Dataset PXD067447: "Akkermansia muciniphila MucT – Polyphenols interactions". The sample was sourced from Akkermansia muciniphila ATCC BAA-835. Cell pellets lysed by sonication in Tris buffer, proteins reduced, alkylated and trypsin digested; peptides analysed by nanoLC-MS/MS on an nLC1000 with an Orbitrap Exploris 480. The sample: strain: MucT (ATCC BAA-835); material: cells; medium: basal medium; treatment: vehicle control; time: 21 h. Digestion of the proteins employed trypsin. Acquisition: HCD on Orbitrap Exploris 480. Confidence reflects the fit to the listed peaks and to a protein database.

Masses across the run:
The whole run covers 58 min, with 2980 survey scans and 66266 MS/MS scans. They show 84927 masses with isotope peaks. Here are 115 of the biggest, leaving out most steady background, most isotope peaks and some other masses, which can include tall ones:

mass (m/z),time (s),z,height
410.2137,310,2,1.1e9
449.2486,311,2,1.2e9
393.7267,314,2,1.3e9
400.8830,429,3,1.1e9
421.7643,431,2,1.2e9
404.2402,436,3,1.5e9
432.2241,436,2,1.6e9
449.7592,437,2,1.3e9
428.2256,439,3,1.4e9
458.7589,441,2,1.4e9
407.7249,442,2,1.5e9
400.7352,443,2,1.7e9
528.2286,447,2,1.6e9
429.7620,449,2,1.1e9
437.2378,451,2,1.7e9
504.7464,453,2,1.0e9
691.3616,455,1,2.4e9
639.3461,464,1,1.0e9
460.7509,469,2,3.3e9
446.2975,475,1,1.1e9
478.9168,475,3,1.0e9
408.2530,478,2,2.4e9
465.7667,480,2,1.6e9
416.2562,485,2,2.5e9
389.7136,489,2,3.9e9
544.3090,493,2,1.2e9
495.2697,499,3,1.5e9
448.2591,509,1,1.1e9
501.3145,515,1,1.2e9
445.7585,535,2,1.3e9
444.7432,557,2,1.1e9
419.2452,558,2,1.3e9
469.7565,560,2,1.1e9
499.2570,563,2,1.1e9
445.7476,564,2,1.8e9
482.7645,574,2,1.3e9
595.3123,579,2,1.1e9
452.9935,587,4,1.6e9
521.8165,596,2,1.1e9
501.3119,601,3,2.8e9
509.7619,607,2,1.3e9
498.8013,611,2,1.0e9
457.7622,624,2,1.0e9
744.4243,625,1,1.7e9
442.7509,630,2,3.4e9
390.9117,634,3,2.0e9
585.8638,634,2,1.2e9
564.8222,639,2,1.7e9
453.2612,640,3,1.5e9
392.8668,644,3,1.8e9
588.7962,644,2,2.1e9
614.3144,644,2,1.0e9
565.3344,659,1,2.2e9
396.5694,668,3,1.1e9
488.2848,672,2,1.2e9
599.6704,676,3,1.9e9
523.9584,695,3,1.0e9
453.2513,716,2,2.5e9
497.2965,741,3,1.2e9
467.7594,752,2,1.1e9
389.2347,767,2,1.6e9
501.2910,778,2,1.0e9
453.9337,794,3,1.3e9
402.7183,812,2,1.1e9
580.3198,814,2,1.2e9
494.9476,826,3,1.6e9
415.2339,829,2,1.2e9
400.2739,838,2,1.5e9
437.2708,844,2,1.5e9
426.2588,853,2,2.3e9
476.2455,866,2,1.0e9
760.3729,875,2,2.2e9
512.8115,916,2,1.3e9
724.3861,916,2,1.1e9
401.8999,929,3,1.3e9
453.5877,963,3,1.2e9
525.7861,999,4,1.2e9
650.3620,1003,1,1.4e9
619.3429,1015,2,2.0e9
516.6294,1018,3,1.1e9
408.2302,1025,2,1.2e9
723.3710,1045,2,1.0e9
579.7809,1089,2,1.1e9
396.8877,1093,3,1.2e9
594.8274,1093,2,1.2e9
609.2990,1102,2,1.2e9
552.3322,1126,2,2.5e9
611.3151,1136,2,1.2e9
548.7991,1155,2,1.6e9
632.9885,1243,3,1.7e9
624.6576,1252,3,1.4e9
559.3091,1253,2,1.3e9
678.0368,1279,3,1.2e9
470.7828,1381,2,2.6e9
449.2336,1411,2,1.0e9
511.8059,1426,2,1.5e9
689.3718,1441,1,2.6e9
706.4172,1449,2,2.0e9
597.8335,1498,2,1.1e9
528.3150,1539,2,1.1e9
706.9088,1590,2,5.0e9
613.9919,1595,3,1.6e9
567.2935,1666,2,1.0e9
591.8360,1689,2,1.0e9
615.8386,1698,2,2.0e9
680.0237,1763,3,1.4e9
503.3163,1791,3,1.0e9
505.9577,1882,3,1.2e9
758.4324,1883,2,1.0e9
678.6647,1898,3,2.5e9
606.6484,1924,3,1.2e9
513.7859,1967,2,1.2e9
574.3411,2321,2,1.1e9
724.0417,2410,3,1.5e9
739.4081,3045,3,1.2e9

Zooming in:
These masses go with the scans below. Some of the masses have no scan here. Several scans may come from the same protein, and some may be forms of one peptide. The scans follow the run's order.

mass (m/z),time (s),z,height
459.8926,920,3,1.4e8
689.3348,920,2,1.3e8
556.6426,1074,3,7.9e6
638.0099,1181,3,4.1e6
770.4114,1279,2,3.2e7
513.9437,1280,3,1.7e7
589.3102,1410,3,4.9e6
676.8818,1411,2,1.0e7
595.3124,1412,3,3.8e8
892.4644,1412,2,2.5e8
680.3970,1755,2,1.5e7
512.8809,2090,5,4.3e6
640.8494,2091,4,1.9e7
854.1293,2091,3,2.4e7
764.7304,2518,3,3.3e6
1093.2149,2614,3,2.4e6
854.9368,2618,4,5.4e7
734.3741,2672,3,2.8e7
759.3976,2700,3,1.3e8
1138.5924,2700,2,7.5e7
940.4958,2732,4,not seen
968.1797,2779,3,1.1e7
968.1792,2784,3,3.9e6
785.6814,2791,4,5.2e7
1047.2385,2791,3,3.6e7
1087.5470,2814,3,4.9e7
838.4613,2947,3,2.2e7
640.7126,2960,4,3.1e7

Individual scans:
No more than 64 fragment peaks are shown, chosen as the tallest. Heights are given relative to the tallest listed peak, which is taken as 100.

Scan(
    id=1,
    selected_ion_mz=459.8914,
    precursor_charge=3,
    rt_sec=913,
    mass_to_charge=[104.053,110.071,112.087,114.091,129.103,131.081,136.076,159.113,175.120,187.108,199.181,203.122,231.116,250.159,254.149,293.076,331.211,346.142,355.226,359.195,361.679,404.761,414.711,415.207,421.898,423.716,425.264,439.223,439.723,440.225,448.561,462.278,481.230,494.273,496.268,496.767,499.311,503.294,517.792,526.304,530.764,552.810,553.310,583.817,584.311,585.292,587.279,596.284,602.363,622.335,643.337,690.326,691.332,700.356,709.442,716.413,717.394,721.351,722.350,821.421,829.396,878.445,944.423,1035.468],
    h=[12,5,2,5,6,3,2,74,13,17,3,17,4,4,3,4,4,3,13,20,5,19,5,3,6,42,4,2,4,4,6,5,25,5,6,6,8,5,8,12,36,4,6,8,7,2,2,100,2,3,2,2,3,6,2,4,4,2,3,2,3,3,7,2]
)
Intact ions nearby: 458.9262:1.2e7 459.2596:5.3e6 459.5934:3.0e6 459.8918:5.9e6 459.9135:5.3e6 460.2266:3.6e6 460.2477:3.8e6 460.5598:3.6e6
Ion assignments: {"175.12": "y1 +R", "359.20": "y6++", "423.72": "y7++ +E", "481.23": "y8++ +D", "530.76": "y9++ +V", "596.28": "y10++ +M", "187.11": "b2 +SV", "643.34": "y5-NH3", "700.36": "y6-NH3", "829.40": "y7-NH3", "414.71": "y7-H2O++", "415.21": "y7-NH3++", "944.42": "y8-NH3", "587.28": "y10-H2O++", "159.11": "a2", "203.12": "int(VM-CO)", "231.12": "int(VM)", "346.14": "int(MVD)", "104.05": "imm. M", "112.09": "imm. R-NH3"}
Top candidate: SVMVDEGPTMRR
Confidence: 0.99

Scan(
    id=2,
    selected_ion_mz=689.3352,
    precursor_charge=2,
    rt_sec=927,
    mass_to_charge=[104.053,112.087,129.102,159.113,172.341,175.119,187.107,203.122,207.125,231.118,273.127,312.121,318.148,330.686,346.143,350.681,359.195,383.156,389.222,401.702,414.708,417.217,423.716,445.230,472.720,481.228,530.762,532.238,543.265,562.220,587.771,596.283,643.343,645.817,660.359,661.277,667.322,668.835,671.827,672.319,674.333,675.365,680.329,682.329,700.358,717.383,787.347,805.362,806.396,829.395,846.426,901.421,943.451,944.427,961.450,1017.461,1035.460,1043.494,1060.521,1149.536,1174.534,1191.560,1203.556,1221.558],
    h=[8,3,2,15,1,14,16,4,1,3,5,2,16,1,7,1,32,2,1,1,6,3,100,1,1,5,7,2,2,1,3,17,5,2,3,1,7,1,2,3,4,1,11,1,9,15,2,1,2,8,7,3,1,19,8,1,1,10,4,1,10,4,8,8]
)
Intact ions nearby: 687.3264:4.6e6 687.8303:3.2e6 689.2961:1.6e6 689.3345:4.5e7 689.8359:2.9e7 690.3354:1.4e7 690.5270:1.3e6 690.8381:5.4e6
The same neutral mass as scan 1, at another charge and at about the same time. Shared peaks include scan 1's b2, y1, y6++, y7++, y8++, y9++ and y10++.
Ion assignments: {"175.12": "y1 +R", "660.36": "y5", "717.38": "y6 +G", "359.20": "y6++", "846.43": "y7 +E", "423.72": "y7++", "961.45": "y8 +D", "481.23": "y8++", "1060.52": "y9 +V", "530.76": "y9++", "1191.56": "y10 +M", "596.28": "y10++", "645.82": "y11++ +V", "187.11": "b2 +SV", "318.15": "b3 +M", "417.22": "b4 +V", "532.24": "b5 +D", "1203.56": "b11", "445.23": "y3-NH3", "700.36": "y6-NH3", "350.68": "y6-NH3++", "829.40": "y7-NH3", "414.71": "y7-H2O++", "943.45": "y8-H2O", "944.43": "y8-NH3", "472.72": "y8-NH3++", "1043.49": "y9-NH3", "1174.53": "y10-NH3", "587.77": "y10-NH3++", "159.11": "a2", "389.22": "a4", "680.33": "parent-H2O++", "203.12": "int(VM-CO)", "231.12": "int(VM)", "346.14": "int(MVD)", "104.05": "imm. M", "112.09": "imm. R-NH3"}
Top candidate: SVMVDEGPTMRR
Confidence: 0.99

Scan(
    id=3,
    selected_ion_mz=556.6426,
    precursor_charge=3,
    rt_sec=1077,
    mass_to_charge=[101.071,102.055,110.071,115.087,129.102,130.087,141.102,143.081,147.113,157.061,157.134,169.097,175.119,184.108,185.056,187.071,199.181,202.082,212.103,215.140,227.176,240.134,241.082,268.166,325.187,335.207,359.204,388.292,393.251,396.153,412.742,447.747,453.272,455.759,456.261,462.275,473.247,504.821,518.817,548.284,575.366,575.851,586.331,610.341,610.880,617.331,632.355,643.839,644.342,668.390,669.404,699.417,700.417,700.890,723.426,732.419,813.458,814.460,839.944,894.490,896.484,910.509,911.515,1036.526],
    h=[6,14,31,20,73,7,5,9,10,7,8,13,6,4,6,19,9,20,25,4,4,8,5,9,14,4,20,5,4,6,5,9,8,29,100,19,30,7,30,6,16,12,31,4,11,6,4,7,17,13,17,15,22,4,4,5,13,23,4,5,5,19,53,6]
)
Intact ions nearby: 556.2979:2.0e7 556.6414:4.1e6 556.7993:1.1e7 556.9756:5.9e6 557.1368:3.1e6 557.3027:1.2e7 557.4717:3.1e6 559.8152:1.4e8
Ion assignments: {"610.34": "b5", "723.43": "b6 +I", "412.74": "b7++ +T", "462.28": "b8++ +V", "518.82": "b9++ +I", "575.37": "b10++ +L", "610.88": "b11++ +A", "668.39": "b12++ +D", "732.42": "b13++ +Q", "187.07": "y2-H2O", "456.26": "b4-NH3", "453.27": "b8-H2O++", "101.07": "imm. Q", "102.06": "imm. E", "110.07": "imm. H"}
Top candidate: KRTSHITVILADQEG
Confidence: 0.99
Looks chimeric with: SNPNLLNPSR/2 at m/z 556.30, with y1 175.12, b2 202.08, y3 359.20, y4 473.25, y5 586.33, y6 699.42, y7 813.46, y8 910.51

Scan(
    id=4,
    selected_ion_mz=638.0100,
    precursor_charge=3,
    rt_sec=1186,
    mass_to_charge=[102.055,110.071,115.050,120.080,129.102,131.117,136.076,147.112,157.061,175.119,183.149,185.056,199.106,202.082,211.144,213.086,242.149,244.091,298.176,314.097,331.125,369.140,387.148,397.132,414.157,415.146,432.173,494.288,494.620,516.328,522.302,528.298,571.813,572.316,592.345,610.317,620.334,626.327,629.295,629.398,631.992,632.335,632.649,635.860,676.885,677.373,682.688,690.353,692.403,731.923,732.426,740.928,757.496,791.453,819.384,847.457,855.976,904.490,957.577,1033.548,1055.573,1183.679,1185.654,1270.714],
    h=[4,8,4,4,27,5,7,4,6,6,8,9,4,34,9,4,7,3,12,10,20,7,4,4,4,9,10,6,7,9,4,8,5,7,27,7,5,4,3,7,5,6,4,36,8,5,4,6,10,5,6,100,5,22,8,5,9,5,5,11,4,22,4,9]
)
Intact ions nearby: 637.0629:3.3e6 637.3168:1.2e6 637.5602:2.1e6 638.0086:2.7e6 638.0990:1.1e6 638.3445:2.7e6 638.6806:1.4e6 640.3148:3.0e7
Ion assignments: {"147.11": "y1 +K", "516.33": "y5", "757.50": "y7 +KL", "957.58": "y9 +AE", "1183.68": "y11 +PE", "592.35": "y11++", "1270.71": "y12 +S", "635.86": "y12++", "692.40": "y13++ +L", "740.93": "y14++ +P", "791.45": "y15++ +T", "855.98": "y16++ +E", "202.08": "b2 +SN", "331.13": "b3 +E", "432.17": "b4 +T", "129.10": "y1-H2O", "731.92": "y14-H2O++", "847.46": "y16-NH3++", "904.49": "y17-NH3++", "185.06": "b2-NH3", "314.10": "b3-NH3", "414.16": "b4-H2O", "415.15": "b4-NH3", "632.34": "parent-NH3+++", "183.15": "int(PL-CO)", "199.11": "int(TP)", "211.14": "int(PL)", "244.09": "int(NE)", "298.18": "int(PLS)", "102.06": "imm. E", "732.43": "y14-H2O++ isotope"}
Top candidate: SNETPLSPEAEKLAAARK
Confidence: 0.99

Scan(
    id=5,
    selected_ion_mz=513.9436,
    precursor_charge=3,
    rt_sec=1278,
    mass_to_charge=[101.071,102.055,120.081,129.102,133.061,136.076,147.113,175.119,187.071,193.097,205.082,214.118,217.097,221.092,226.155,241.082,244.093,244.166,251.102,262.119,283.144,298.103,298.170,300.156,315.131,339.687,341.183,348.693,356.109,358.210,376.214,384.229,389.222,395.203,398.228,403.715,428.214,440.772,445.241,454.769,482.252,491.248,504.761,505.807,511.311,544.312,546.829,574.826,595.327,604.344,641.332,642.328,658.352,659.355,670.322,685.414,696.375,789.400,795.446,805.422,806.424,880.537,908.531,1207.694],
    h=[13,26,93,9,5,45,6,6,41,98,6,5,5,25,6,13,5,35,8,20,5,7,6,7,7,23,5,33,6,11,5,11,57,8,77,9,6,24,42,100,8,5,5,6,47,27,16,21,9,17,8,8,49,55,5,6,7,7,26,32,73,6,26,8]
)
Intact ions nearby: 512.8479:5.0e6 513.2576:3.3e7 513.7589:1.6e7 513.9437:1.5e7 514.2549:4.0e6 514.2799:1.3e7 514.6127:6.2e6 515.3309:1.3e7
Against scan 3, the neutral mass is about 128.10 Da lighter. Moved by the same mass, divided by the ion's charge: scan 3's b5 to 482.25 (b4 here), b6 to 595.33 (b5 here), b7++ to 348.69 (b6++ here), b8++ to 398.23 (b7++ here), b9++ to 454.77 (b8++ here).
Ion assignments: {"205.08": "y2 +EG", "482.25": "b4", "595.33": "b5 +I", "298.17": "b5++", "696.38": "b6 +T", "348.69": "b6++", "795.45": "b7 +V", "398.23": "b7++", "908.53": "b8 +I", "454.77": "b8++", "511.31": "b9++ +L", "546.83": "b10++ +A", "604.34": "b11++ +D", "187.07": "y2-H2O", "315.13": "y3-H2O", "339.69": "b6-H2O++", "389.22": "b7-H2O++", "880.54": "a8", "244.09": "int(DQ)", "300.16": "int(LAD)", "428.21": "int(LADQ)", "101.07": "imm. Q", "102.06": "imm. E"}
Top candidate: RTSHITVILADQEG
Confidence: 0.99
Looks chimeric with: GYFNVSNPK/2 at m/z 513.26, with y1 147.11, b2 221.09, y2 244.17, y3 358.21, y4 445.24, y5 544.31, y6 658.35, y7 805.42

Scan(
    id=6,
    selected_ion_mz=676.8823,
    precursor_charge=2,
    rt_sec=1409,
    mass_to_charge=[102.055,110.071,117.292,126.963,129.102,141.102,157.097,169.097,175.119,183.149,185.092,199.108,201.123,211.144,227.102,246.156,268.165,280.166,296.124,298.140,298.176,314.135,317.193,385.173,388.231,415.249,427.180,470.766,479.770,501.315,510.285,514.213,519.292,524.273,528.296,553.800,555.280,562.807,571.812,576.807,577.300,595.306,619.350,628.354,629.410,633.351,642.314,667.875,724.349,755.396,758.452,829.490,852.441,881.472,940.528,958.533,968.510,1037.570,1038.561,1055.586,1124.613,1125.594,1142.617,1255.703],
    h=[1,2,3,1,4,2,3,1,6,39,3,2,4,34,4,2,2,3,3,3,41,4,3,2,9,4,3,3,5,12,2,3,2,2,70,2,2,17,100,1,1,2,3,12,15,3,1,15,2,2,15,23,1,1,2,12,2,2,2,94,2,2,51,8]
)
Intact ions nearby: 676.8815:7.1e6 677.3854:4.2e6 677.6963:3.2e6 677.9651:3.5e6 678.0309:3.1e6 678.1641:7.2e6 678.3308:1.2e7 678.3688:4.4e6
Ion assignments: {"175.12": "y1 +R", "246.16": "y2 +A", "317.19": "y3 +A", "388.23": "y4 +A", "501.32": "y5 +L", "629.41": "y6 +K", "758.45": "y7 +E", "829.49": "y8 +A", "415.25": "y8++", "958.53": "y9 +E", "479.77": "y9++", "1055.59": "y10 +P", "528.30": "y10++", "1142.62": "y11 +S", "571.81": "y11++", "1255.70": "y12 +L", "628.35": "y12++", "211.14": "b2 +PL", "298.18": "b3 +S", "524.27": "b5 +PE", "595.31": "b6 +A", "724.35": "b7 +E", "852.44": "b8 +K", "940.53": "y9-H2O", "470.77": "y9-H2O++", "1037.57": "y10-H2O", "1038.56": "y10-NH3", "519.29": "y10-H2O++", "1124.61": "y11-H2O", "1125.59": "y11-NH3", "562.81": "y11-H2O++", "619.35": "y12-H2O++", "280.17": "b3-H2O", "577.30": "b6-H2O", "183.15": "a2", "667.88": "parent-H2O++", "157.10": "int(SP-CO)", "185.09": "int(SP)", "199.11": "int(PE-CO)", "201.12": "int(LS)", "227.10": "int(PE)", "296.12": "int(SPE-H2O)", "298.14": "int(PEA)", "314.14": "int(SPE)", "385.17": "int(SPEA)", "427.18": "int(PEAE)", "555.28": "int(PEAEK)", "102.06": "imm. E"}
Top candidate: PLSPEAEKLAAAR
Confidence: 0.99

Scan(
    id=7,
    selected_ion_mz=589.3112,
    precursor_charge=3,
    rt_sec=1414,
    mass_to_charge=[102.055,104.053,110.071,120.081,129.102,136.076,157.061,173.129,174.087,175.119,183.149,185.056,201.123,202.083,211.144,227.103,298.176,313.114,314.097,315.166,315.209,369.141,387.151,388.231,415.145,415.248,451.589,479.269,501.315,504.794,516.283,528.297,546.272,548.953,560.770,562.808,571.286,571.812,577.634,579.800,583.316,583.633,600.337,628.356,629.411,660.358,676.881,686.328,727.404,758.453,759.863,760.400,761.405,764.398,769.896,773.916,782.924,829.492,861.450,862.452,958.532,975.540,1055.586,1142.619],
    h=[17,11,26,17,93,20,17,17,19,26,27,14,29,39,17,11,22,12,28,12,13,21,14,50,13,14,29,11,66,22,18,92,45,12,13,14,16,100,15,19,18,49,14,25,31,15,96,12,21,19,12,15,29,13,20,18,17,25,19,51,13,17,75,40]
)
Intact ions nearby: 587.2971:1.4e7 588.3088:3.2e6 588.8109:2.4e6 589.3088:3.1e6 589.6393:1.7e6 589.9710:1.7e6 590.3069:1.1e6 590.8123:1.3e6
Compared with scan 6, the neutral mass is about 413.16 Da heavier. The peaks in common include scan 6's y8, y8++, y9, y10, y10++, y11, y11++ and y12++.
Ion assignments: {"175.12": "y1 +R", "388.23": "y4 +AAA", "501.32": "y5 +L", "629.41": "y6 +K", "315.21": "y6++", "758.45": "y7 +E", "829.49": "y8 +A", "415.25": "y8++", "958.53": "y9 +E", "1055.59": "y10 +P", "528.30": "y10++", "1142.62": "y11 +S", "571.81": "y11++", "628.36": "y12++ +L", "676.88": "y13++ +P", "727.40": "y14++ +T", "782.92": "y15++ +E(-18.01)", "202.08": "b2 +SN", "313.11": "b3 +E(-18.01)", "562.81": "y11-H2O++", "773.92": "y15-H2O++", "185.06": "b2-NH3", "174.09": "a2", "583.63": "parent-NH3+++", "173.13": "int(LS-CO)", "183.15": "int(PL-CO)", "201.12": "int(LS)", "211.14": "int(PL)", "227.10": "int(PE)", "298.18": "int(PLS)", "102.06": "imm. E"}
Top candidate: SNE(-18.01)TPLSPEAEKLAAAR
Confidence: 0.85
Not ruled out: SNET(-18.01)PLSPEAEKLAAAR, 0.05
Too few site-determining ions to place the modification firmly.

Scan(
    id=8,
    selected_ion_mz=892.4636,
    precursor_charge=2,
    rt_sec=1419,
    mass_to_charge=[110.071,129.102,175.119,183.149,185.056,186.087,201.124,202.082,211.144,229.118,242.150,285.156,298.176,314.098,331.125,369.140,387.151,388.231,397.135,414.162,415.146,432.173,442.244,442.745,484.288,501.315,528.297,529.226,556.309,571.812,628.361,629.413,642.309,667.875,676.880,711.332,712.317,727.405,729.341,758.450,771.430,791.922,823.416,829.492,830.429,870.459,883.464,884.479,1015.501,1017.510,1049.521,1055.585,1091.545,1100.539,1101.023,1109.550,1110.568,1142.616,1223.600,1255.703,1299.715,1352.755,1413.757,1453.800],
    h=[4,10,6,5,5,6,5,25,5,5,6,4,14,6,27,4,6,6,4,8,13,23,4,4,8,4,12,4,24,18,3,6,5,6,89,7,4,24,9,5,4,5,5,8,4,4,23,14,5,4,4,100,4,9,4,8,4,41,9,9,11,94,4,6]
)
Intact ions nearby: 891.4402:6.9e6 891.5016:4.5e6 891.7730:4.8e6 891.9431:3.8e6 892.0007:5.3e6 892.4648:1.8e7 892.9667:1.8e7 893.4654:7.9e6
Against scan 7, this peptide measures about 18.00 Da heavier. The peaks in common include that scan's y7, y8, y10, y10++, y11, y11++, y13++ and y14++. Shifted by that mass, divided by the ion's charge: that scan's b3 to 331.13, y15++ to 791.92.
Ion assignments: {"175.12": "y1 +R", "388.23": "y4 +AAA", "501.32": "y5 +L", "629.41": "y6 +K", "758.45": "y7 +E", "829.49": "y8 +A", "1055.59": "y10 +PE", "528.30": "y10++", "1142.62": "y11 +S", "571.81": "y11++", "1255.70": "y12 +L", "1352.76": "y13 +P", "676.88": "y13++", "1453.80": "y14 +T", "727.41": "y14++", "791.92": "y15++ +E", "202.08": "b2 +SN", "331.13": "b3 +E", "432.17": "b4 +T", "529.23": "b5 +P", "642.31": "b6 +L", "729.34": "b7 +S", "484.29": "y5-NH3", "667.88": "y13-H2O++", "185.06": "b2-NH3", "314.10": "b3-NH3", "414.16": "b4-H2O", "415.15": "b4-NH3", "711.33": "b7-H2O", "712.32": "b7-NH3", "883.46": "parent-H2O++", "183.15": "int(PL-CO)", "201.12": "int(LS)", "211.14": "int(PL)", "298.18": "int(PLS)"}
Top candidate: SNETPLSPEAEKLAAAR
Confidence: 0.99

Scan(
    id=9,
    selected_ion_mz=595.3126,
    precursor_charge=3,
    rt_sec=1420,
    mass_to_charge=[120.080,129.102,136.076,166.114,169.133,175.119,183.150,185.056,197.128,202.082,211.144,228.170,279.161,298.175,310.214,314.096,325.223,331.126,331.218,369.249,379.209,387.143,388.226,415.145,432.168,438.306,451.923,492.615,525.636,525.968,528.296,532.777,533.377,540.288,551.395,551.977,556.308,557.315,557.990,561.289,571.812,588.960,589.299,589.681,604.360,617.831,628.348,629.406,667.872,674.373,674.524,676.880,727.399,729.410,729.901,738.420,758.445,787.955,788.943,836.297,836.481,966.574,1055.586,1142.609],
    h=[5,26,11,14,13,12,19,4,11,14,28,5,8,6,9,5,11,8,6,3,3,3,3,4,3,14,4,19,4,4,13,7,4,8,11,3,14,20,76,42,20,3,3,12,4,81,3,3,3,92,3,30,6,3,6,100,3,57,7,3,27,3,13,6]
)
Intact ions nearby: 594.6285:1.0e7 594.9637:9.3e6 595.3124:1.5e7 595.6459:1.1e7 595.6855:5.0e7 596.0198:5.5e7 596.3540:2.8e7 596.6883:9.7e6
Same neutral mass as scan 8, in a different charge state and at about the same time. Shared peaks include scan 8's y6, y7, y10, y10++, y11, y11++, y13++ and y14++.
Ion assignments: {"175.12": "y1 +R", "388.23": "y4 +AAA", "629.41": "y6 +KL", "758.45": "y7 +E", "1055.59": "y10 +PEA", "528.30": "y10++", "1142.61": "y11 +S", "571.81": "y11++", "628.35": "y12++ +L", "676.88": "y13++ +P", "727.40": "y14++ +T", "202.08": "b2 +SN", "331.13": "b3 +E", "432.17": "b4 +T", "667.87": "y13-H2O++", "185.06": "b2-NH3", "314.10": "b3-NH3", "415.15": "b4-NH3", "589.30": "parent-H2O+++"}
Top candidate: SNETPLSPEAEKLAAAR
Confidence: 0.99

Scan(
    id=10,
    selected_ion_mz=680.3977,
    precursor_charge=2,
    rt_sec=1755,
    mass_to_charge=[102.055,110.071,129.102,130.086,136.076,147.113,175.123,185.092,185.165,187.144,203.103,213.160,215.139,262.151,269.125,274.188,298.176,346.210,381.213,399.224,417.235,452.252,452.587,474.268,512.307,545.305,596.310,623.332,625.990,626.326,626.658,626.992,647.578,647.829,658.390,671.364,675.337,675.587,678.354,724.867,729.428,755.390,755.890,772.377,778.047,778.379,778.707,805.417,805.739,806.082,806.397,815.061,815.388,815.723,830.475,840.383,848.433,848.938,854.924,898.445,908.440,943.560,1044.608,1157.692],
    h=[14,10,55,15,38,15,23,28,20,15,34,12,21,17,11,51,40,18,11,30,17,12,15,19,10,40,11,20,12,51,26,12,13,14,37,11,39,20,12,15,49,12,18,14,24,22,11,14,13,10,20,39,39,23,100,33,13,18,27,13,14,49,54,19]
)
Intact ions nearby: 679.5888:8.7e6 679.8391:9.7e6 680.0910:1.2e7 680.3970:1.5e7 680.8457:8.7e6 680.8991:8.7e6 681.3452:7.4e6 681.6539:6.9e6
Ion assignments: {"147.11": "y1 +K", "346.21": "y3 +AQ", "474.27": "y4 +Q", "545.31": "y5 +A", "658.39": "y6 +I", "729.43": "y7 +A", "830.48": "y8 +T", "943.56": "y9 +L", "1044.61": "y10 +T", "1157.69": "y11 +L", "203.10": "b2 +TT", "417.24": "b4 +LT", "129.10": "y1-H2O", "130.09": "y1-NH3", "185.09": "b2-H2O", "298.18": "b3-H2O", "399.22": "b4-H2O", "512.31": "b5-H2O"}
Top candidate: TTLTLTAIAQAQK
Confidence: 0.99

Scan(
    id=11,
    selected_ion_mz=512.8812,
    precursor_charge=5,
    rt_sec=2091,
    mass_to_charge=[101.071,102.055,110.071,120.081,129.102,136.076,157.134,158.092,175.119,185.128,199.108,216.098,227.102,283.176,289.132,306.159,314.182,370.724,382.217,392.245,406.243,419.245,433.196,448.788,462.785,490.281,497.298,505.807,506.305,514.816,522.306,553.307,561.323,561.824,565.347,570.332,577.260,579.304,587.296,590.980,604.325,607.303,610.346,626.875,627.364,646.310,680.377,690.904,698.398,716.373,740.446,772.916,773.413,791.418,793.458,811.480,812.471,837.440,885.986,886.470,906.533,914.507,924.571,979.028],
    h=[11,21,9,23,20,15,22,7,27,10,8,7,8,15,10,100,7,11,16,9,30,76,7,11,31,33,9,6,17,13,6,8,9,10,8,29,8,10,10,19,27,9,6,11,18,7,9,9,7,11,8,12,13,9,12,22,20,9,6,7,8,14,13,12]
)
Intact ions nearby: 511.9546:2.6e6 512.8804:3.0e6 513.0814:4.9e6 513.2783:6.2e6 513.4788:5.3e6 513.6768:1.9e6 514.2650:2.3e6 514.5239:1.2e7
Ion assignments: {"175.12": "y1 +R", "306.16": "y2 +M", "419.25": "y3 +I", "490.28": "y4 +A", "604.33": "y5 +N", "627.36": "b5", "314.18": "b5++", "740.45": "b6 +L", "370.72": "b6++", "811.48": "b7 +A", "406.24": "b7++", "924.57": "b8 +L", "462.79": "b8++", "506.31": "b9++ +S", "570.33": "b10++ +Q", "626.88": "b11++ +I", "690.90": "b12++ +Q", "812.47": "b14++ +KD", "885.99": "b15++ +F", "914.51": "b16++ +G", "979.03": "b17++ +E", "158.09": "y1-NH3", "289.13": "y2-NH3", "587.30": "y5-NH3", "646.31": "y11-NH3++", "382.22": "b3-NH3", "793.46": "b7-H2O", "497.30": "b9-H2O++", "561.32": "b10-H2O++", "561.82": "b10-NH3++", "157.13": "int(LA-CO)", "185.13": "int(LA)", "216.10": "int(SQ)", "101.07": "imm. Q", "102.06": "imm. E", "120.08": "imm. F"}
Top candidate: KRNLDLALSQIQKDFGENAIMR
Confidence: 0.99

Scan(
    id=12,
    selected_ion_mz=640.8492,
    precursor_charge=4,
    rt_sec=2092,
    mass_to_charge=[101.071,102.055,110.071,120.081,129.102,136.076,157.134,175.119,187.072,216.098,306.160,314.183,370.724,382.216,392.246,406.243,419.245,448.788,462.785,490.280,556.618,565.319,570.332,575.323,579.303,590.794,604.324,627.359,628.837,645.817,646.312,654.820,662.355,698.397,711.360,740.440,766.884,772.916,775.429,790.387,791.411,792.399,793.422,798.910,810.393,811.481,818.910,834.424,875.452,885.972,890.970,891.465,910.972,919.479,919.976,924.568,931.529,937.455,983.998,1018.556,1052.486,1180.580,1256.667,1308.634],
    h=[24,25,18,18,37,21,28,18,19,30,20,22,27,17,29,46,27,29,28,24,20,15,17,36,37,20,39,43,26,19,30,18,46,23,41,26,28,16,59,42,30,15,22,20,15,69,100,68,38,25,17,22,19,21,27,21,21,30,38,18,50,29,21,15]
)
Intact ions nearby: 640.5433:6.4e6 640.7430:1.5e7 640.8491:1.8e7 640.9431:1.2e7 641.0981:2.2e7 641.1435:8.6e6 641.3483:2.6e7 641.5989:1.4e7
The same neutral mass as scan 11, in a different charge state and at about the same time. The peaks in common include scan 11's b8, b8++, b10++, y1, y2, y3, y4 and y5.
Ion assignments: {"175.12": "y1 +R", "306.16": "y2 +M", "419.25": "y3 +I", "490.28": "y4 +A", "604.32": "y5 +N", "790.39": "y7 +GE", "937.46": "y8 +F", "1052.49": "y9 +D", "1180.58": "y10 +K", "590.79": "y10++", "1308.63": "y11 +Q", "654.82": "y11++", "711.36": "y12++ +I", "818.91": "y14++ +SQ", "875.45": "y15++ +L", "910.97": "y16++ +A", "627.36": "b5", "314.18": "b5++", "740.44": "b6 +L", "370.72": "b6++", "811.48": "b7 +A", "406.24": "b7++", "924.57": "b8 +L", "462.79": "b8++", "570.33": "b10++ +SQ", "645.82": "y11-H2O++", "646.31": "y11-NH3++", "766.88": "y13-NH3++", "810.39": "y14-NH3++", "382.22": "b3-NH3", "187.07": "int(GE)", "216.10": "int(SQ)", "101.07": "imm. Q", "102.06": "imm. E", "120.08": "imm. F"}
Top candidate: KRNLDLALSQIQKDFGENAIMR
Confidence: 0.99
Looks chimeric with: GAPPRAHYAVHVPGGEAIGELTSGVLSPSLMK/5 at m/z 640.54, with y5 575.32, y6 662.36, y9 931.53, y10 1018.56, b12 1256.67

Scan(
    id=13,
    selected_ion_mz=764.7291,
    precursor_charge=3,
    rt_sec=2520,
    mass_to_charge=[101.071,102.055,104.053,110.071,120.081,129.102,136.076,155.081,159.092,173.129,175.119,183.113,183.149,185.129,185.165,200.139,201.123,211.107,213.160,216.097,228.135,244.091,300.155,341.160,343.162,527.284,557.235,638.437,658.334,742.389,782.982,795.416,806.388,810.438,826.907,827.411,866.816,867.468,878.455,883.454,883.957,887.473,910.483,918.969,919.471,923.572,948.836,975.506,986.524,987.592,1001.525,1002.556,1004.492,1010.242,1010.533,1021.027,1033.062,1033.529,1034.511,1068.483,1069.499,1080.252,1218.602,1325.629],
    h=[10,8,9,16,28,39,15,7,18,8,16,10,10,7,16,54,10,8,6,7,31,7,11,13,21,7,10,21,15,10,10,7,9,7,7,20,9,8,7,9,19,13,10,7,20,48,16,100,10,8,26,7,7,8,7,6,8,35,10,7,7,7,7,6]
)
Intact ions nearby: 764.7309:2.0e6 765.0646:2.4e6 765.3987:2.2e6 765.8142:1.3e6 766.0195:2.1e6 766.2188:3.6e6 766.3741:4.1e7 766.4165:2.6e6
Ion assignments: {"175.12": "y1 +R", "806.39": "y7", "1068.48": "y9 +DF", "826.91": "y14++", "883.45": "y15++ +L", "918.97": "y16++ +A", "975.51": "y17++ +L", "228.14": "b2 +NL", "343.16": "b3 +D", "527.28": "b5 +LA", "742.39": "y7-CH4SO", "211.11": "b2-NH3", "200.14": "a2", "300.16": "int(DLA)", "101.07": "imm. Q", "102.06": "imm. E", "104.05": "imm. M", "120.08": "imm. F"}
Top candidate: NLDLALSQIQKDFGENAIM(+15.99)R
Confidence: 0.90

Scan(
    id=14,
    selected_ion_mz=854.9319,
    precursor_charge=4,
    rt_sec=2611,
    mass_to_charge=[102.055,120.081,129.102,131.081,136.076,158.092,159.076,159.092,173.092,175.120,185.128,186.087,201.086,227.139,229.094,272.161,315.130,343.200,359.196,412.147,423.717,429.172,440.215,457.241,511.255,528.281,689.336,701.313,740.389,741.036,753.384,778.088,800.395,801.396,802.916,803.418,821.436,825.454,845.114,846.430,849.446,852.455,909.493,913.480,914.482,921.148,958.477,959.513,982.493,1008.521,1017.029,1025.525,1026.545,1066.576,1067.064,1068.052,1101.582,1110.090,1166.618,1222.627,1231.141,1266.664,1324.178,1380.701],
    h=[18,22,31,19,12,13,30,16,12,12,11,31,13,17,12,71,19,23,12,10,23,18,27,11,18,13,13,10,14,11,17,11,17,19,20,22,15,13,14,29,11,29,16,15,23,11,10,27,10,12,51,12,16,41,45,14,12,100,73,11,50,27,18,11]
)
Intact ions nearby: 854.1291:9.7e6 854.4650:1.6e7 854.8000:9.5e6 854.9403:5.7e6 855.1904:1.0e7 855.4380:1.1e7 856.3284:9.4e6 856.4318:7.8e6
Compared with scan 2, the neutral mass is about 2039.04 Da heavier. Recurring here: that scan's y1, y6++, y7 and y7++.
Ion assignments: {"175.12": "y1 +R", "359.20": "y6++", "846.43": "y7 +E", "423.72": "y7++", "689.34": "y12++", "753.38": "y13++ +K", "802.92": "y14++ +V", "852.46": "y15++ +V", "959.51": "y17++ +TL", "1017.03": "y18++ +D", "1066.58": "y19++ +V", "1110.09": "y20++ +S", "740.39": "y20+++", "1166.62": "y21++ +L", "778.09": "y21+++", "1231.14": "y22++ +E", "1266.66": "y23++ +A", "1380.70": "y25++ +NN", "1025.53": "y28+++ +NAE", "159.08": "b2 +SA", "272.16": "b3 +L", "343.20": "b4 +A", "457.24": "b5 +N", "528.28": "b6 +A", "158.09": "y1-NH3", "1008.52": "y18-NH3++", "1101.58": "y20-NH3++", "1222.63": "y22-NH3++", "440.22": "b5-NH3", "511.26": "b6-NH3", "131.08": "a2", "173.09": "int(AE-CO)", "185.13": "int(AL)", "186.09": "int(AN)", "201.09": "int(AE)", "229.09": "int(NN)", "315.13": "int(NAE)", "429.17": "int(NAEN)", "102.06": "imm. E", "803.42": "y14++ isotope"}
Top candidate: SALANAENNAELSVDTLVVKSVMVDEGPTMRR
Confidence: 0.99

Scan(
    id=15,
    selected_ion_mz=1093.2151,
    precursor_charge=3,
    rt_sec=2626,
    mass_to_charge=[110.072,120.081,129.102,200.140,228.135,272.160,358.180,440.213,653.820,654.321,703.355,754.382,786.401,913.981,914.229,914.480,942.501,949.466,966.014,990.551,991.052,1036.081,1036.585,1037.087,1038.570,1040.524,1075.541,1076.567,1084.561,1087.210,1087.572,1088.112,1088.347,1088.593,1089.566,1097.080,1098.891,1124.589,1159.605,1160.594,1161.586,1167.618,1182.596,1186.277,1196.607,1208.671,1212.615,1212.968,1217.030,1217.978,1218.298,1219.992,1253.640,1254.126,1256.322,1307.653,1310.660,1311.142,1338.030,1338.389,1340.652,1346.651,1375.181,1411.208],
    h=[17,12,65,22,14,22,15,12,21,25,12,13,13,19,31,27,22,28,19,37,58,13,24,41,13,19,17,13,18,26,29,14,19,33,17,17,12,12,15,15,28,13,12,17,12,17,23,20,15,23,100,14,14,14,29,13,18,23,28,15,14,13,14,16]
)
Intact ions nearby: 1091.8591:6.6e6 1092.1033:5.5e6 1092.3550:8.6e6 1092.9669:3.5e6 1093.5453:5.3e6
Ion assignments: {"1196.61": "y22++", "1253.64": "y23++ +N", "1310.66": "y24++ +N", "1375.18": "y25++ +E", "272.16": "b3 +SAL", "1087.57": "y20-H2O++", "440.21": "b5-NH3", "1087.21": "parent-NH3+++"}
Top candidate: SALANAENNAELSVDTLVVKSVM(+15.99)VDEGPTMR with an M+1 precursor
Confidence: 0.40
Not ruled out: SALANAENNAELSVDTLVVKSVMVDEGPTM(+15.99)R with an M+1 precursor, 0.20
Too few site-determining ions to place the modification firmly.

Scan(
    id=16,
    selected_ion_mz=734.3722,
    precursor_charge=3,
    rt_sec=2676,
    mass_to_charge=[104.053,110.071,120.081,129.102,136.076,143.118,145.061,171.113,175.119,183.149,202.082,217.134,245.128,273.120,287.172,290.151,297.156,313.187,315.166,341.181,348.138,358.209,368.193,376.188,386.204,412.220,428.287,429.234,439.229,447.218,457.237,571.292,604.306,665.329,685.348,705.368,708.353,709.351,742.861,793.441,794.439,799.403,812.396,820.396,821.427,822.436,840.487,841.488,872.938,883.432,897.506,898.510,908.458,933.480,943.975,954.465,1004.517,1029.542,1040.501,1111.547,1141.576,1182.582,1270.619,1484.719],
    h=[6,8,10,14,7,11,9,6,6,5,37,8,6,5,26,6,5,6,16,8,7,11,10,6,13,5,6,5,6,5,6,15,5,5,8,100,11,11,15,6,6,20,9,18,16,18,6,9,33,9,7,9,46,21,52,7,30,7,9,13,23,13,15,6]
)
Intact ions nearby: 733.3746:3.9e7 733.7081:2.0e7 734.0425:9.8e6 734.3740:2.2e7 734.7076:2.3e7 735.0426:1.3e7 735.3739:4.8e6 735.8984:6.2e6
Ion assignments: {"175.12": "y1 +R", "705.37": "y6", "820.40": "y7 +D", "933.48": "y8 +L", "1004.52": "y9 +A", "1141.58": "y10 +H", "571.29": "y10++", "1270.62": "y11 +E", "685.35": "y12++ +V", "1484.72": "y13 +D", "742.86": "y13++", "799.40": "y14++ +I", "872.94": "y15++ +F", "908.46": "y16++ +A", "943.98": "y17++ +A", "145.06": "b2 +SG", "202.08": "b3 +G", "315.17": "b4 +L", "386.20": "b5 +A", "457.24": "b6 +A", "604.31": "b7 +F", "297.16": "b4-H2O", "368.19": "b5-H2O", "439.23": "b6-H2O", "287.17": "a4", "358.21": "a5", "143.12": "int(GL-CO)", "171.11": "int(GL)", "290.15": "int(AAF)", "313.19": "int(GLAA)", "376.19": "int(FID)", "110.07": "imm. H", "120.08": "imm. F", "136.08": "imm. Y"}
Top candidate: SGGLAAFIDVEHALDPQYAAR
Confidence: 0.99

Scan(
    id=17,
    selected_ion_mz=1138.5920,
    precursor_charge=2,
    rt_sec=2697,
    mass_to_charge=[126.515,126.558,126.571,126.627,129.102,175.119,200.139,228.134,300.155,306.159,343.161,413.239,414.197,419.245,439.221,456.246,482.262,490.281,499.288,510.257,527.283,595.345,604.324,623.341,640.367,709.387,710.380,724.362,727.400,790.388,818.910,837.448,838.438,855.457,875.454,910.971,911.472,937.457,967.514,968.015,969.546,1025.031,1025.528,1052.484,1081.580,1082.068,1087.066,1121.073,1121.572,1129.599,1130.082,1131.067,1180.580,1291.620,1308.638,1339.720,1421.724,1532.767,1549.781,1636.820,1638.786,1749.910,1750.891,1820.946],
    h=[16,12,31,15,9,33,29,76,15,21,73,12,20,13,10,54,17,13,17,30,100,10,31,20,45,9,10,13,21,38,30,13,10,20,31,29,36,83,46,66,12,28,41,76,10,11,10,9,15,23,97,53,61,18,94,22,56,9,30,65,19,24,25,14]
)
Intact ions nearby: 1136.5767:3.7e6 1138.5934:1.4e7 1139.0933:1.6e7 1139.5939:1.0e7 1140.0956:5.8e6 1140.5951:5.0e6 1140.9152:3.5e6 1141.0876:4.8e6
Compared with scan 13, the neutral mass is about 16.00 Da lighter. Recurring here: that scan's b2, b3, b5 and y1. Shifted by that mass, divided by the ion's charge: that scan's y7 to 790.39, y9 to 1052.48, y14++ to 818.91, y15++ to 875.45, y16++ to 910.97.
Ion assignments: {"175.12": "y1 +R", "306.16": "y2 +M", "419.25": "y3 +I", "490.28": "y4 +A", "604.32": "y5 +N", "790.39": "y7 +GE", "937.46": "y8 +F", "1052.48": "y9 +D", "1180.58": "y10 +K", "1308.64": "y11 +Q", "1421.72": "y12 +I", "1549.78": "y13 +Q", "1636.82": "y14 +S", "818.91": "y14++", "1749.91": "y15 +L", "875.45": "y15++", "1820.95": "y16 +A", "910.97": "y16++", "967.51": "y17++ +L", "1025.03": "y18++ +D", "228.13": "b2 +NL", "343.16": "b3 +D", "456.25": "b4 +L", "527.28": "b5 +A", "640.37": "b6 +L", "727.40": "b7 +S", "855.46": "b8 +Q", "1339.72": "b12", "1291.62": "y11-NH3", "1532.77": "y13-NH3", "439.22": "b4-NH3", "510.26": "b5-NH3", "623.34": "b6-NH3", "709.39": "b7-H2O", "710.38": "b7-NH3", "837.45": "b8-H2O", "838.44": "b8-NH3", "200.14": "a2", "499.29": "a5", "1130.08": "parent-NH3++", "300.16": "int(DLA)", "413.24": "int(LDLA)", "911.47": "y16++ isotope", "968.02": "y17++ isotope", "1025.53": "y18++ isotope"}
Top candidate: NLDLALSQIQKDFGENAIMR
Confidence: 0.99

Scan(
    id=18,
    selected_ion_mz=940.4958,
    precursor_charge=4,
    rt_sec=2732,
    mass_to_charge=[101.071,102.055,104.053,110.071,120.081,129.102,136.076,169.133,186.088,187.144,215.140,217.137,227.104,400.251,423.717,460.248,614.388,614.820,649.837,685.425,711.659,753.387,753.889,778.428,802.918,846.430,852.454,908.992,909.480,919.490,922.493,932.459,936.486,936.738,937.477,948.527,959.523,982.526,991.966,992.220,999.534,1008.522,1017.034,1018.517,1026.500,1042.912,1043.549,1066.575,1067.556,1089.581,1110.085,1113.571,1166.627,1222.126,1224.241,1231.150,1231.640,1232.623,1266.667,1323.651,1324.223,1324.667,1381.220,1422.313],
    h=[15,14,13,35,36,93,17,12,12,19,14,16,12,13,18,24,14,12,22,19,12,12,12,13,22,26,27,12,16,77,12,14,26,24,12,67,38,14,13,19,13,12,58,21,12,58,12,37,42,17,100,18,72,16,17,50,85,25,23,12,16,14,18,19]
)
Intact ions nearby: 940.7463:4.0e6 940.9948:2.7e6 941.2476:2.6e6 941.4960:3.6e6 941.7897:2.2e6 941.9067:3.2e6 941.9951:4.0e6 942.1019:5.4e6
Relative to scan 14, the neutral mass is about 342.26 Da heavier. Shared peaks include scan 14's y15++, y17++, y18++, y19++, y20++, y21++, y22++ and y23++.
Ion assignments: {"846.43": "y7", "423.72": "y7++", "753.39": "y13++", "802.92": "y14++ +V", "852.45": "y15++ +V", "908.99": "y16++ +L", "959.52": "y17++ +T", "1017.03": "y18++ +D", "1066.58": "y19++ +V", "1110.09": "y20++ +S", "1166.63": "y21++ +L", "1231.15": "y22++ +E", "1266.67": "y23++ +A", "215.14": "b2 +TL", "614.39": "b6", "685.43": "b7 +A", "649.84": "b13++", "1008.52": "y18-NH3++", "982.53": "b10-NH3", "187.14": "a2", "186.09": "int(AN)", "102.06": "imm. E", "104.05": "imm. M", "753.89": "y13++ isotope"}
Top candidate: TLKSALANAENNAELSVDTLVVKSVMVDEGPTMRR
Confidence: 0.99

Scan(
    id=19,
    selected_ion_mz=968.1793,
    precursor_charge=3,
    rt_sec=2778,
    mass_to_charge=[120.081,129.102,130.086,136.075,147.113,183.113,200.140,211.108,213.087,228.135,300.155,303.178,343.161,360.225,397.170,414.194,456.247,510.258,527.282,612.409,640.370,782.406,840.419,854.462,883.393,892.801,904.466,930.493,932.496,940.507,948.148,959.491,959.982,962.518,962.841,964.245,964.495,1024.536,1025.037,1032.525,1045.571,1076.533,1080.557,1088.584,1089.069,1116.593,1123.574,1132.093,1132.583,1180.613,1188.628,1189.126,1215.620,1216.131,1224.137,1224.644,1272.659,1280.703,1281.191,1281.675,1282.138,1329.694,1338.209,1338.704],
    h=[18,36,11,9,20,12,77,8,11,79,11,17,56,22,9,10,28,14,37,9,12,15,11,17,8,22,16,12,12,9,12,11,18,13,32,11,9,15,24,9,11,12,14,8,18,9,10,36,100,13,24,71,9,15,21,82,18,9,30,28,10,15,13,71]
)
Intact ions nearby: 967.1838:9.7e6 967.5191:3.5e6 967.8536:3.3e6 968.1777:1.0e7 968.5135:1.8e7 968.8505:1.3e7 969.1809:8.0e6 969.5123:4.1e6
Relative to scan 17, the neutral mass is about 626.35 Da heavier. The peaks in common include scan 17's b2, b3, b4, b5 and b6. Moved by the same mass, divided by the ion's charge: that scan's y2 to 932.50 (y8 here), y3 to 1045.57 (y9 here), y14++ to 1132.09 (y20++ here), y15++ to 1188.63 (y21++ here), y16++ to 1224.14 (y22++ here).
Ion assignments: {"147.11": "y1 +K", "360.23": "y3 +NV", "932.50": "y8", "1045.57": "y9 +I", "782.41": "y14++", "1024.54": "y18++", "1088.58": "y19++ +Q", "1132.09": "y20++ +S", "1188.63": "y21++ +L", "1224.14": "y22++ +A", "1280.70": "y23++ +L", "1338.21": "y24++ +D", "228.14": "b2 +NL", "343.16": "b3 +D", "456.25": "b4 +L", "527.28": "b5 +A", "640.37": "b6 +L", "129.10": "y1-H2O", "130.09": "y1-NH3", "959.49": "y17-NH3++", "1123.57": "y20-NH3++", "1215.62": "y22-NH3++", "1329.69": "y24-NH3++", "211.11": "b2-NH3", "510.26": "b5-NH3", "200.14": "a2", "962.52": "parent-NH3+++", "300.16": "int(DLA)", "120.08": "imm. F", "1025.04": "y18++ isotope", "1216.13": "y22-NH3++ isotope"}
Top candidate: NLDLALSQIQKDFGENAIMRLGDNVK
Confidence: 0.90

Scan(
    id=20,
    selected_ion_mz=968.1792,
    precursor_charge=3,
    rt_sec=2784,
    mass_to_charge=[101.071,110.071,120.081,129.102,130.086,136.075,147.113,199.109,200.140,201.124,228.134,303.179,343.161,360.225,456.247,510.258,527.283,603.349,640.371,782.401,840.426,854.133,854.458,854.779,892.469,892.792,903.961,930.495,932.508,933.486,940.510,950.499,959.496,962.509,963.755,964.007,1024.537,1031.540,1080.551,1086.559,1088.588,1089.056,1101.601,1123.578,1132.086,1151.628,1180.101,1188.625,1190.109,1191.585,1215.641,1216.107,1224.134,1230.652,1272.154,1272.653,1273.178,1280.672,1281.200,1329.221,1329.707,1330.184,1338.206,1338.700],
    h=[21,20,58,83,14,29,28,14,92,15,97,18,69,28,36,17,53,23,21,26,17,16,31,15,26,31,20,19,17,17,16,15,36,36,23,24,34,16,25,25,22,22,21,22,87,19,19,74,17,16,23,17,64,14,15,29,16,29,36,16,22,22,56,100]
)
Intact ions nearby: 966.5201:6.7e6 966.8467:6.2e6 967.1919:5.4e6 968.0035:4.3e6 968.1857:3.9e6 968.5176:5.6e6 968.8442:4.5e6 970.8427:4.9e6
Same precursor as scan 19 and at about the same time. Recurring here: scan 19's y3, y8, y14++, y18++, y20++, y21++, y22++ and y24++.
Ion assignments: {"147.11": "y1 +K", "360.23": "y3 +NV", "932.51": "y8", "1230.65": "y11 +NAI", "782.40": "y14++ +FGE", "903.96": "y16++ +KD", "1024.54": "y18++ +IQ", "1132.09": "y20++ +SQ", "1188.63": "y21++ +L", "1224.13": "y22++ +A", "1280.67": "y23++ +L", "1338.21": "y24++ +D", "892.47": "y24+++", "228.13": "b2 +NL", "343.16": "b3 +D", "456.25": "b4 +L", "527.28": "b5 +A", "640.37": "b6 +L", "1272.15": "b23++", "129.10": "y1-H2O", "130.09": "y1-NH3", "1123.58": "y20-NH3++", "1180.10": "y21-NH3++", "1215.64": "y22-NH3++", "510.26": "b5-NH3", "200.14": "a2", "962.51": "parent-NH3+++", "201.12": "int(LS)", "101.07": "imm. Q", "120.08": "imm. F", "1272.65": "b23++ isotope", "1338.70": "y24++ isotope"}
Top candidate: NLDLALSQIQKDFGENAIMRLGDNVK
Confidence: 0.90

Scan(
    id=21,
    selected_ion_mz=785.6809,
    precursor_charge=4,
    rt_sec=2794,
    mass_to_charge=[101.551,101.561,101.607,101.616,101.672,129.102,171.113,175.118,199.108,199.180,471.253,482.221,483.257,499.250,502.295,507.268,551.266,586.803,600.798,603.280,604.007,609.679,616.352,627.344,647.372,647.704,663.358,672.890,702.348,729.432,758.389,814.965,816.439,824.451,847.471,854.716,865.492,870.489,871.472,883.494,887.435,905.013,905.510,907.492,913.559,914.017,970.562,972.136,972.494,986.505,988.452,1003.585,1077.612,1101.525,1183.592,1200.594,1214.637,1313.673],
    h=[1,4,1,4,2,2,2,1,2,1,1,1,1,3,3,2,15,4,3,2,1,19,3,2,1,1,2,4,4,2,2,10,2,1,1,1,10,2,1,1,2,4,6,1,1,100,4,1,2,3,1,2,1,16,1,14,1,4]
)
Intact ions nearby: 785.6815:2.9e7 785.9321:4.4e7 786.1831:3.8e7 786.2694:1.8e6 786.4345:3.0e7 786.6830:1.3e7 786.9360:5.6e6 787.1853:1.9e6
Ion assignments: {"175.12": "y1 +R", "507.27": "y5", "663.36": "y7 +GV", "847.47": "y9 +AL", "1003.59": "y10 +R", "502.30": "y10++", "616.35": "y12++ +ID", "672.89": "y13++ +L", "729.43": "y14++ +L", "814.97": "y16++ +GN", "865.49": "y17++ +T", "914.02": "y18++ +P", "609.68": "y18+++", "970.56": "y19++ +I", "647.37": "y19+++", "1077.61": "y21++ +DV", "171.11": "b2 +LG", "499.25": "b5 +DNV", "627.34": "b6 +K", "758.39": "b7 +M", "887.44": "b8 +E", "986.51": "b9 +V", "1101.53": "b10 +D", "551.27": "b10++", "1200.59": "b11 +V", "600.80": "b11++", "1313.67": "b12 +I", "905.01": "y18-H2O++", "905.51": "y18-NH3++", "482.22": "b5-NH3", "471.25": "a5", "199.11": "int(PT)", "483.26": "int(PTGNL)", "647.70": "y19+++ isotope"}
Top candidate: LGDNVKMEVDVIPTGNLLIDRALGVGGFAR
Confidence: 0.99

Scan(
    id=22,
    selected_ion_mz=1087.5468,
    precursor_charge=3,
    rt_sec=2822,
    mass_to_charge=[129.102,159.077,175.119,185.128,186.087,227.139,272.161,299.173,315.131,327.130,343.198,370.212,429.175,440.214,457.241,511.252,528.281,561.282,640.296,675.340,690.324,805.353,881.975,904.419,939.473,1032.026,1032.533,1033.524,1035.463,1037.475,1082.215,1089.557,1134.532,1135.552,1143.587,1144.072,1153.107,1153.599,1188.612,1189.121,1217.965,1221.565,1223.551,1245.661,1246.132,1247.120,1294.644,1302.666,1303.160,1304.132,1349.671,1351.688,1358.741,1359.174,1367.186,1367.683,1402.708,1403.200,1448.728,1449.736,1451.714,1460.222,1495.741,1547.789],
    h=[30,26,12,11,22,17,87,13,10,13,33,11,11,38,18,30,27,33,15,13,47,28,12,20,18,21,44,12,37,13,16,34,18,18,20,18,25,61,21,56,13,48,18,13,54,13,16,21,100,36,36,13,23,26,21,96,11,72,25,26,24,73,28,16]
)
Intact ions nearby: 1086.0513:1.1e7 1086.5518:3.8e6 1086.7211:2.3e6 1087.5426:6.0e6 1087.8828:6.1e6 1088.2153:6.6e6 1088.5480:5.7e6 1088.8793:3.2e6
Against scan 14, the neutral mass is about 156.08 Da lighter. The peaks in common include scan 14's b2, b3, b4, b5, b6 and y1. Shifted by that mass, divided by the ion's charge: scan 14's y13++ to 675.34 (y12++ here), y20++ to 1032.03 (y19++ here), y22++ to 1153.11 (y21++ here), y23++ to 1188.61 (y22++ here), y25++ to 1302.67 (y24++ here).
Ion assignments: {"175.12": "y1 +R", "561.28": "y5", "690.32": "y6 +E", "805.35": "y7 +D", "904.42": "y8 +V", "1035.46": "y9 +M", "1134.53": "y10 +V", "1221.57": "y11 +S", "1349.67": "y12 +K", "675.34": "y12++", "1448.73": "y13 +V", "1547.79": "y14 +V", "1032.03": "y19++", "1153.11": "y21++ +EL", "1188.61": "y22++ +A", "1302.67": "y24++ +NN", "1367.19": "y25++ +E", "1402.71": "y26++ +A", "159.08": "b2 +SA", "272.16": "b3 +L", "343.20": "b4 +A", "457.24": "b5 +N", "528.28": "b6 +A", "440.21": "b5-NH3", "511.25": "b6-NH3", "640.30": "b7-NH3", "185.13": "int(AL)", "186.09": "int(AN)", "299.17": "int(LAN)", "315.13": "int(NAE)", "370.21": "int(ALAN)", "429.18": "int(NAEN)", "1032.53": "y19++ isotope", "1153.60": "y21++ isotope", "1189.12": "y22++ isotope", "1449.74": "y13 isotope"}
Top candidate: SALANAENNAELSVDTLVVKSVMVDEGPTMR
Confidence: 0.99

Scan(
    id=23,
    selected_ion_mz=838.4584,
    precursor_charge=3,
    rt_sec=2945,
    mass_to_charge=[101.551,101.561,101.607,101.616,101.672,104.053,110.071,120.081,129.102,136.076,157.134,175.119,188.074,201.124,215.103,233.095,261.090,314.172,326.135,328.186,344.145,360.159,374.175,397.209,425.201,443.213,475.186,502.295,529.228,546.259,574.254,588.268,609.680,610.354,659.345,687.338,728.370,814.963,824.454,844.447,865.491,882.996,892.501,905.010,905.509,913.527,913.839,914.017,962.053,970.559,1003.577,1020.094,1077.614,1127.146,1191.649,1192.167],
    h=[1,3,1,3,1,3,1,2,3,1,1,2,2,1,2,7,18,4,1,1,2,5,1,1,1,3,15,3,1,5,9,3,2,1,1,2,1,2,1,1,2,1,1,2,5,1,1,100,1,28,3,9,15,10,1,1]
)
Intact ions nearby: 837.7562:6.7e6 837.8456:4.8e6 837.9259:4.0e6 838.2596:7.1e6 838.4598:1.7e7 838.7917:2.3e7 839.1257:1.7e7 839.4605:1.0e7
Compared with scan 21, the neutral mass is about 626.34 Da lighter. Shared peaks include scan 21's y1, y10, y10++, y16++, y17++, y18++, y19++ and y21++. Shifted by that mass: that scan's b8 to 261.09 (b2 here), b9 to 360.16 (b3 here), b10 to 475.19 (b4 here), b11 to 574.25 (b5 here), b12 to 687.34 (b6 here).
Ion assignments: {"175.12": "y1 +R", "1003.58": "y10", "502.30": "y10++", "814.96": "y16++", "865.49": "y17++ +T", "914.02": "y18++ +P", "970.56": "y19++ +I", "1020.09": "y20++ +V", "1077.61": "y21++ +D", "1127.15": "y22++ +V", "1191.65": "y23++ +E", "261.09": "b2 +ME", "360.16": "b3 +V", "475.19": "b4 +D", "574.25": "b5 +V", "687.34": "b6 +I", "905.01": "y18-H2O++", "905.51": "y18-NH3++", "962.05": "y19-NH3++", "233.10": "a2", "546.26": "a5", "659.35": "a6", "215.10": "int(VD)", "314.17": "int(VDV)", "326.14": "int(EVD-H2O)", "328.19": "int(DVI)", "344.15": "int(EVD)", "443.21": "int(EVDV)", "104.05": "imm. M", "120.08": "imm. F"}
Top candidate: MEVDVIPTGNLLIDRALGVGGFAR
Confidence: 0.90

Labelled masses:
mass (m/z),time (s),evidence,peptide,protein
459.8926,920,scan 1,SVMVDEGPTMRR,rplV
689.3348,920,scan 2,SVMVDEGPTMRR,rplV
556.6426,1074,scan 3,KRTSHITVILADQEG,rplV
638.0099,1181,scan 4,SNETPLSPEAEKLAAARK,recA
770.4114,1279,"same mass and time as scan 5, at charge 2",RTSHITVILADQEG,rplV
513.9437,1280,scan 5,RTSHITVILADQEG,rplV
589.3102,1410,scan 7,SNE(-18.01)TPLSPEAEKLAAAR (site uncertain),recA
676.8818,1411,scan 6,PLSPEAEKLAAAR,recA
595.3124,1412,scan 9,SNETPLSPEAEKLAAAR,recA
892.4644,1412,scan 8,SNETPLSPEAEKLAAAR,recA
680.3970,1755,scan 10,TTLTLTAIAQAQK,recA
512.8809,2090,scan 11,KRNLDLALSQIQKDFGENAIMR,recA
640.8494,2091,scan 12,KRNLDLALSQIQKDFGENAIMR,recA
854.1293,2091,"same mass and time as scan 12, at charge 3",KRNLDLALSQIQKDFGENAIMR,recA
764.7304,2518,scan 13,NLDLALSQIQKDFGENAIM(+15.99)R,recA
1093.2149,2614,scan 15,SALANAENNAELSVDTLVVKSVM(+15.99)VDEGPTMR with an M+1 precursor (only a guess),"rplV, if the peptide is right"
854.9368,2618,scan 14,SALANAENNAELSVDTLVVKSVMVDEGPTMRR,rplV
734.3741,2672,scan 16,SGGLAAFIDVEHALDPQYAAR,recA
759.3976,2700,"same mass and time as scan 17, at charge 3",NLDLALSQIQKDFGENAIMR,recA
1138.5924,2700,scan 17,NLDLALSQIQKDFGENAIMR,recA
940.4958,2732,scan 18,TLKSALANAENNAELSVDTLVVKSVMVDEGPTMRR,rplV
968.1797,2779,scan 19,NLDLALSQIQKDFGENAIMRLGDNVK,recA
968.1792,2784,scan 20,NLDLALSQIQKDFGENAIMRLGDNVK,recA
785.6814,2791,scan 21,LGDNVKMEVDVIPTGNLLIDRALGVGGFAR,recA
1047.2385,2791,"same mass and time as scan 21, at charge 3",LGDNVKMEVDVIPTGNLLIDRALGVGGFAR,recA
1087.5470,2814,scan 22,SALANAENNAELSVDTLVVKSVMVDEGPTMR,rplV
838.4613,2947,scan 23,MEVDVIPTGNLLIDRALGVGGFAR,recA
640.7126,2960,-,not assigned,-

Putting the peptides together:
- Scans 1, 2, 3, 5, 14, 18 and 22: 6 peptides of Large ribosomal subunit protein uL22 (rplV, B2UMT4). These scans cover residues 50-84 and 98-112 of its 112 residues. Scan 15 may belong here too.
- Scans 4, 6, 7, 8, 9, 10, 11, 12, 13, 16, 17, 19, 20, 21 and 23: 10 peptides of Protein RecA (recA, B2UPW5). These scans cover residues 2-70 and 85-118 of its 346 residues.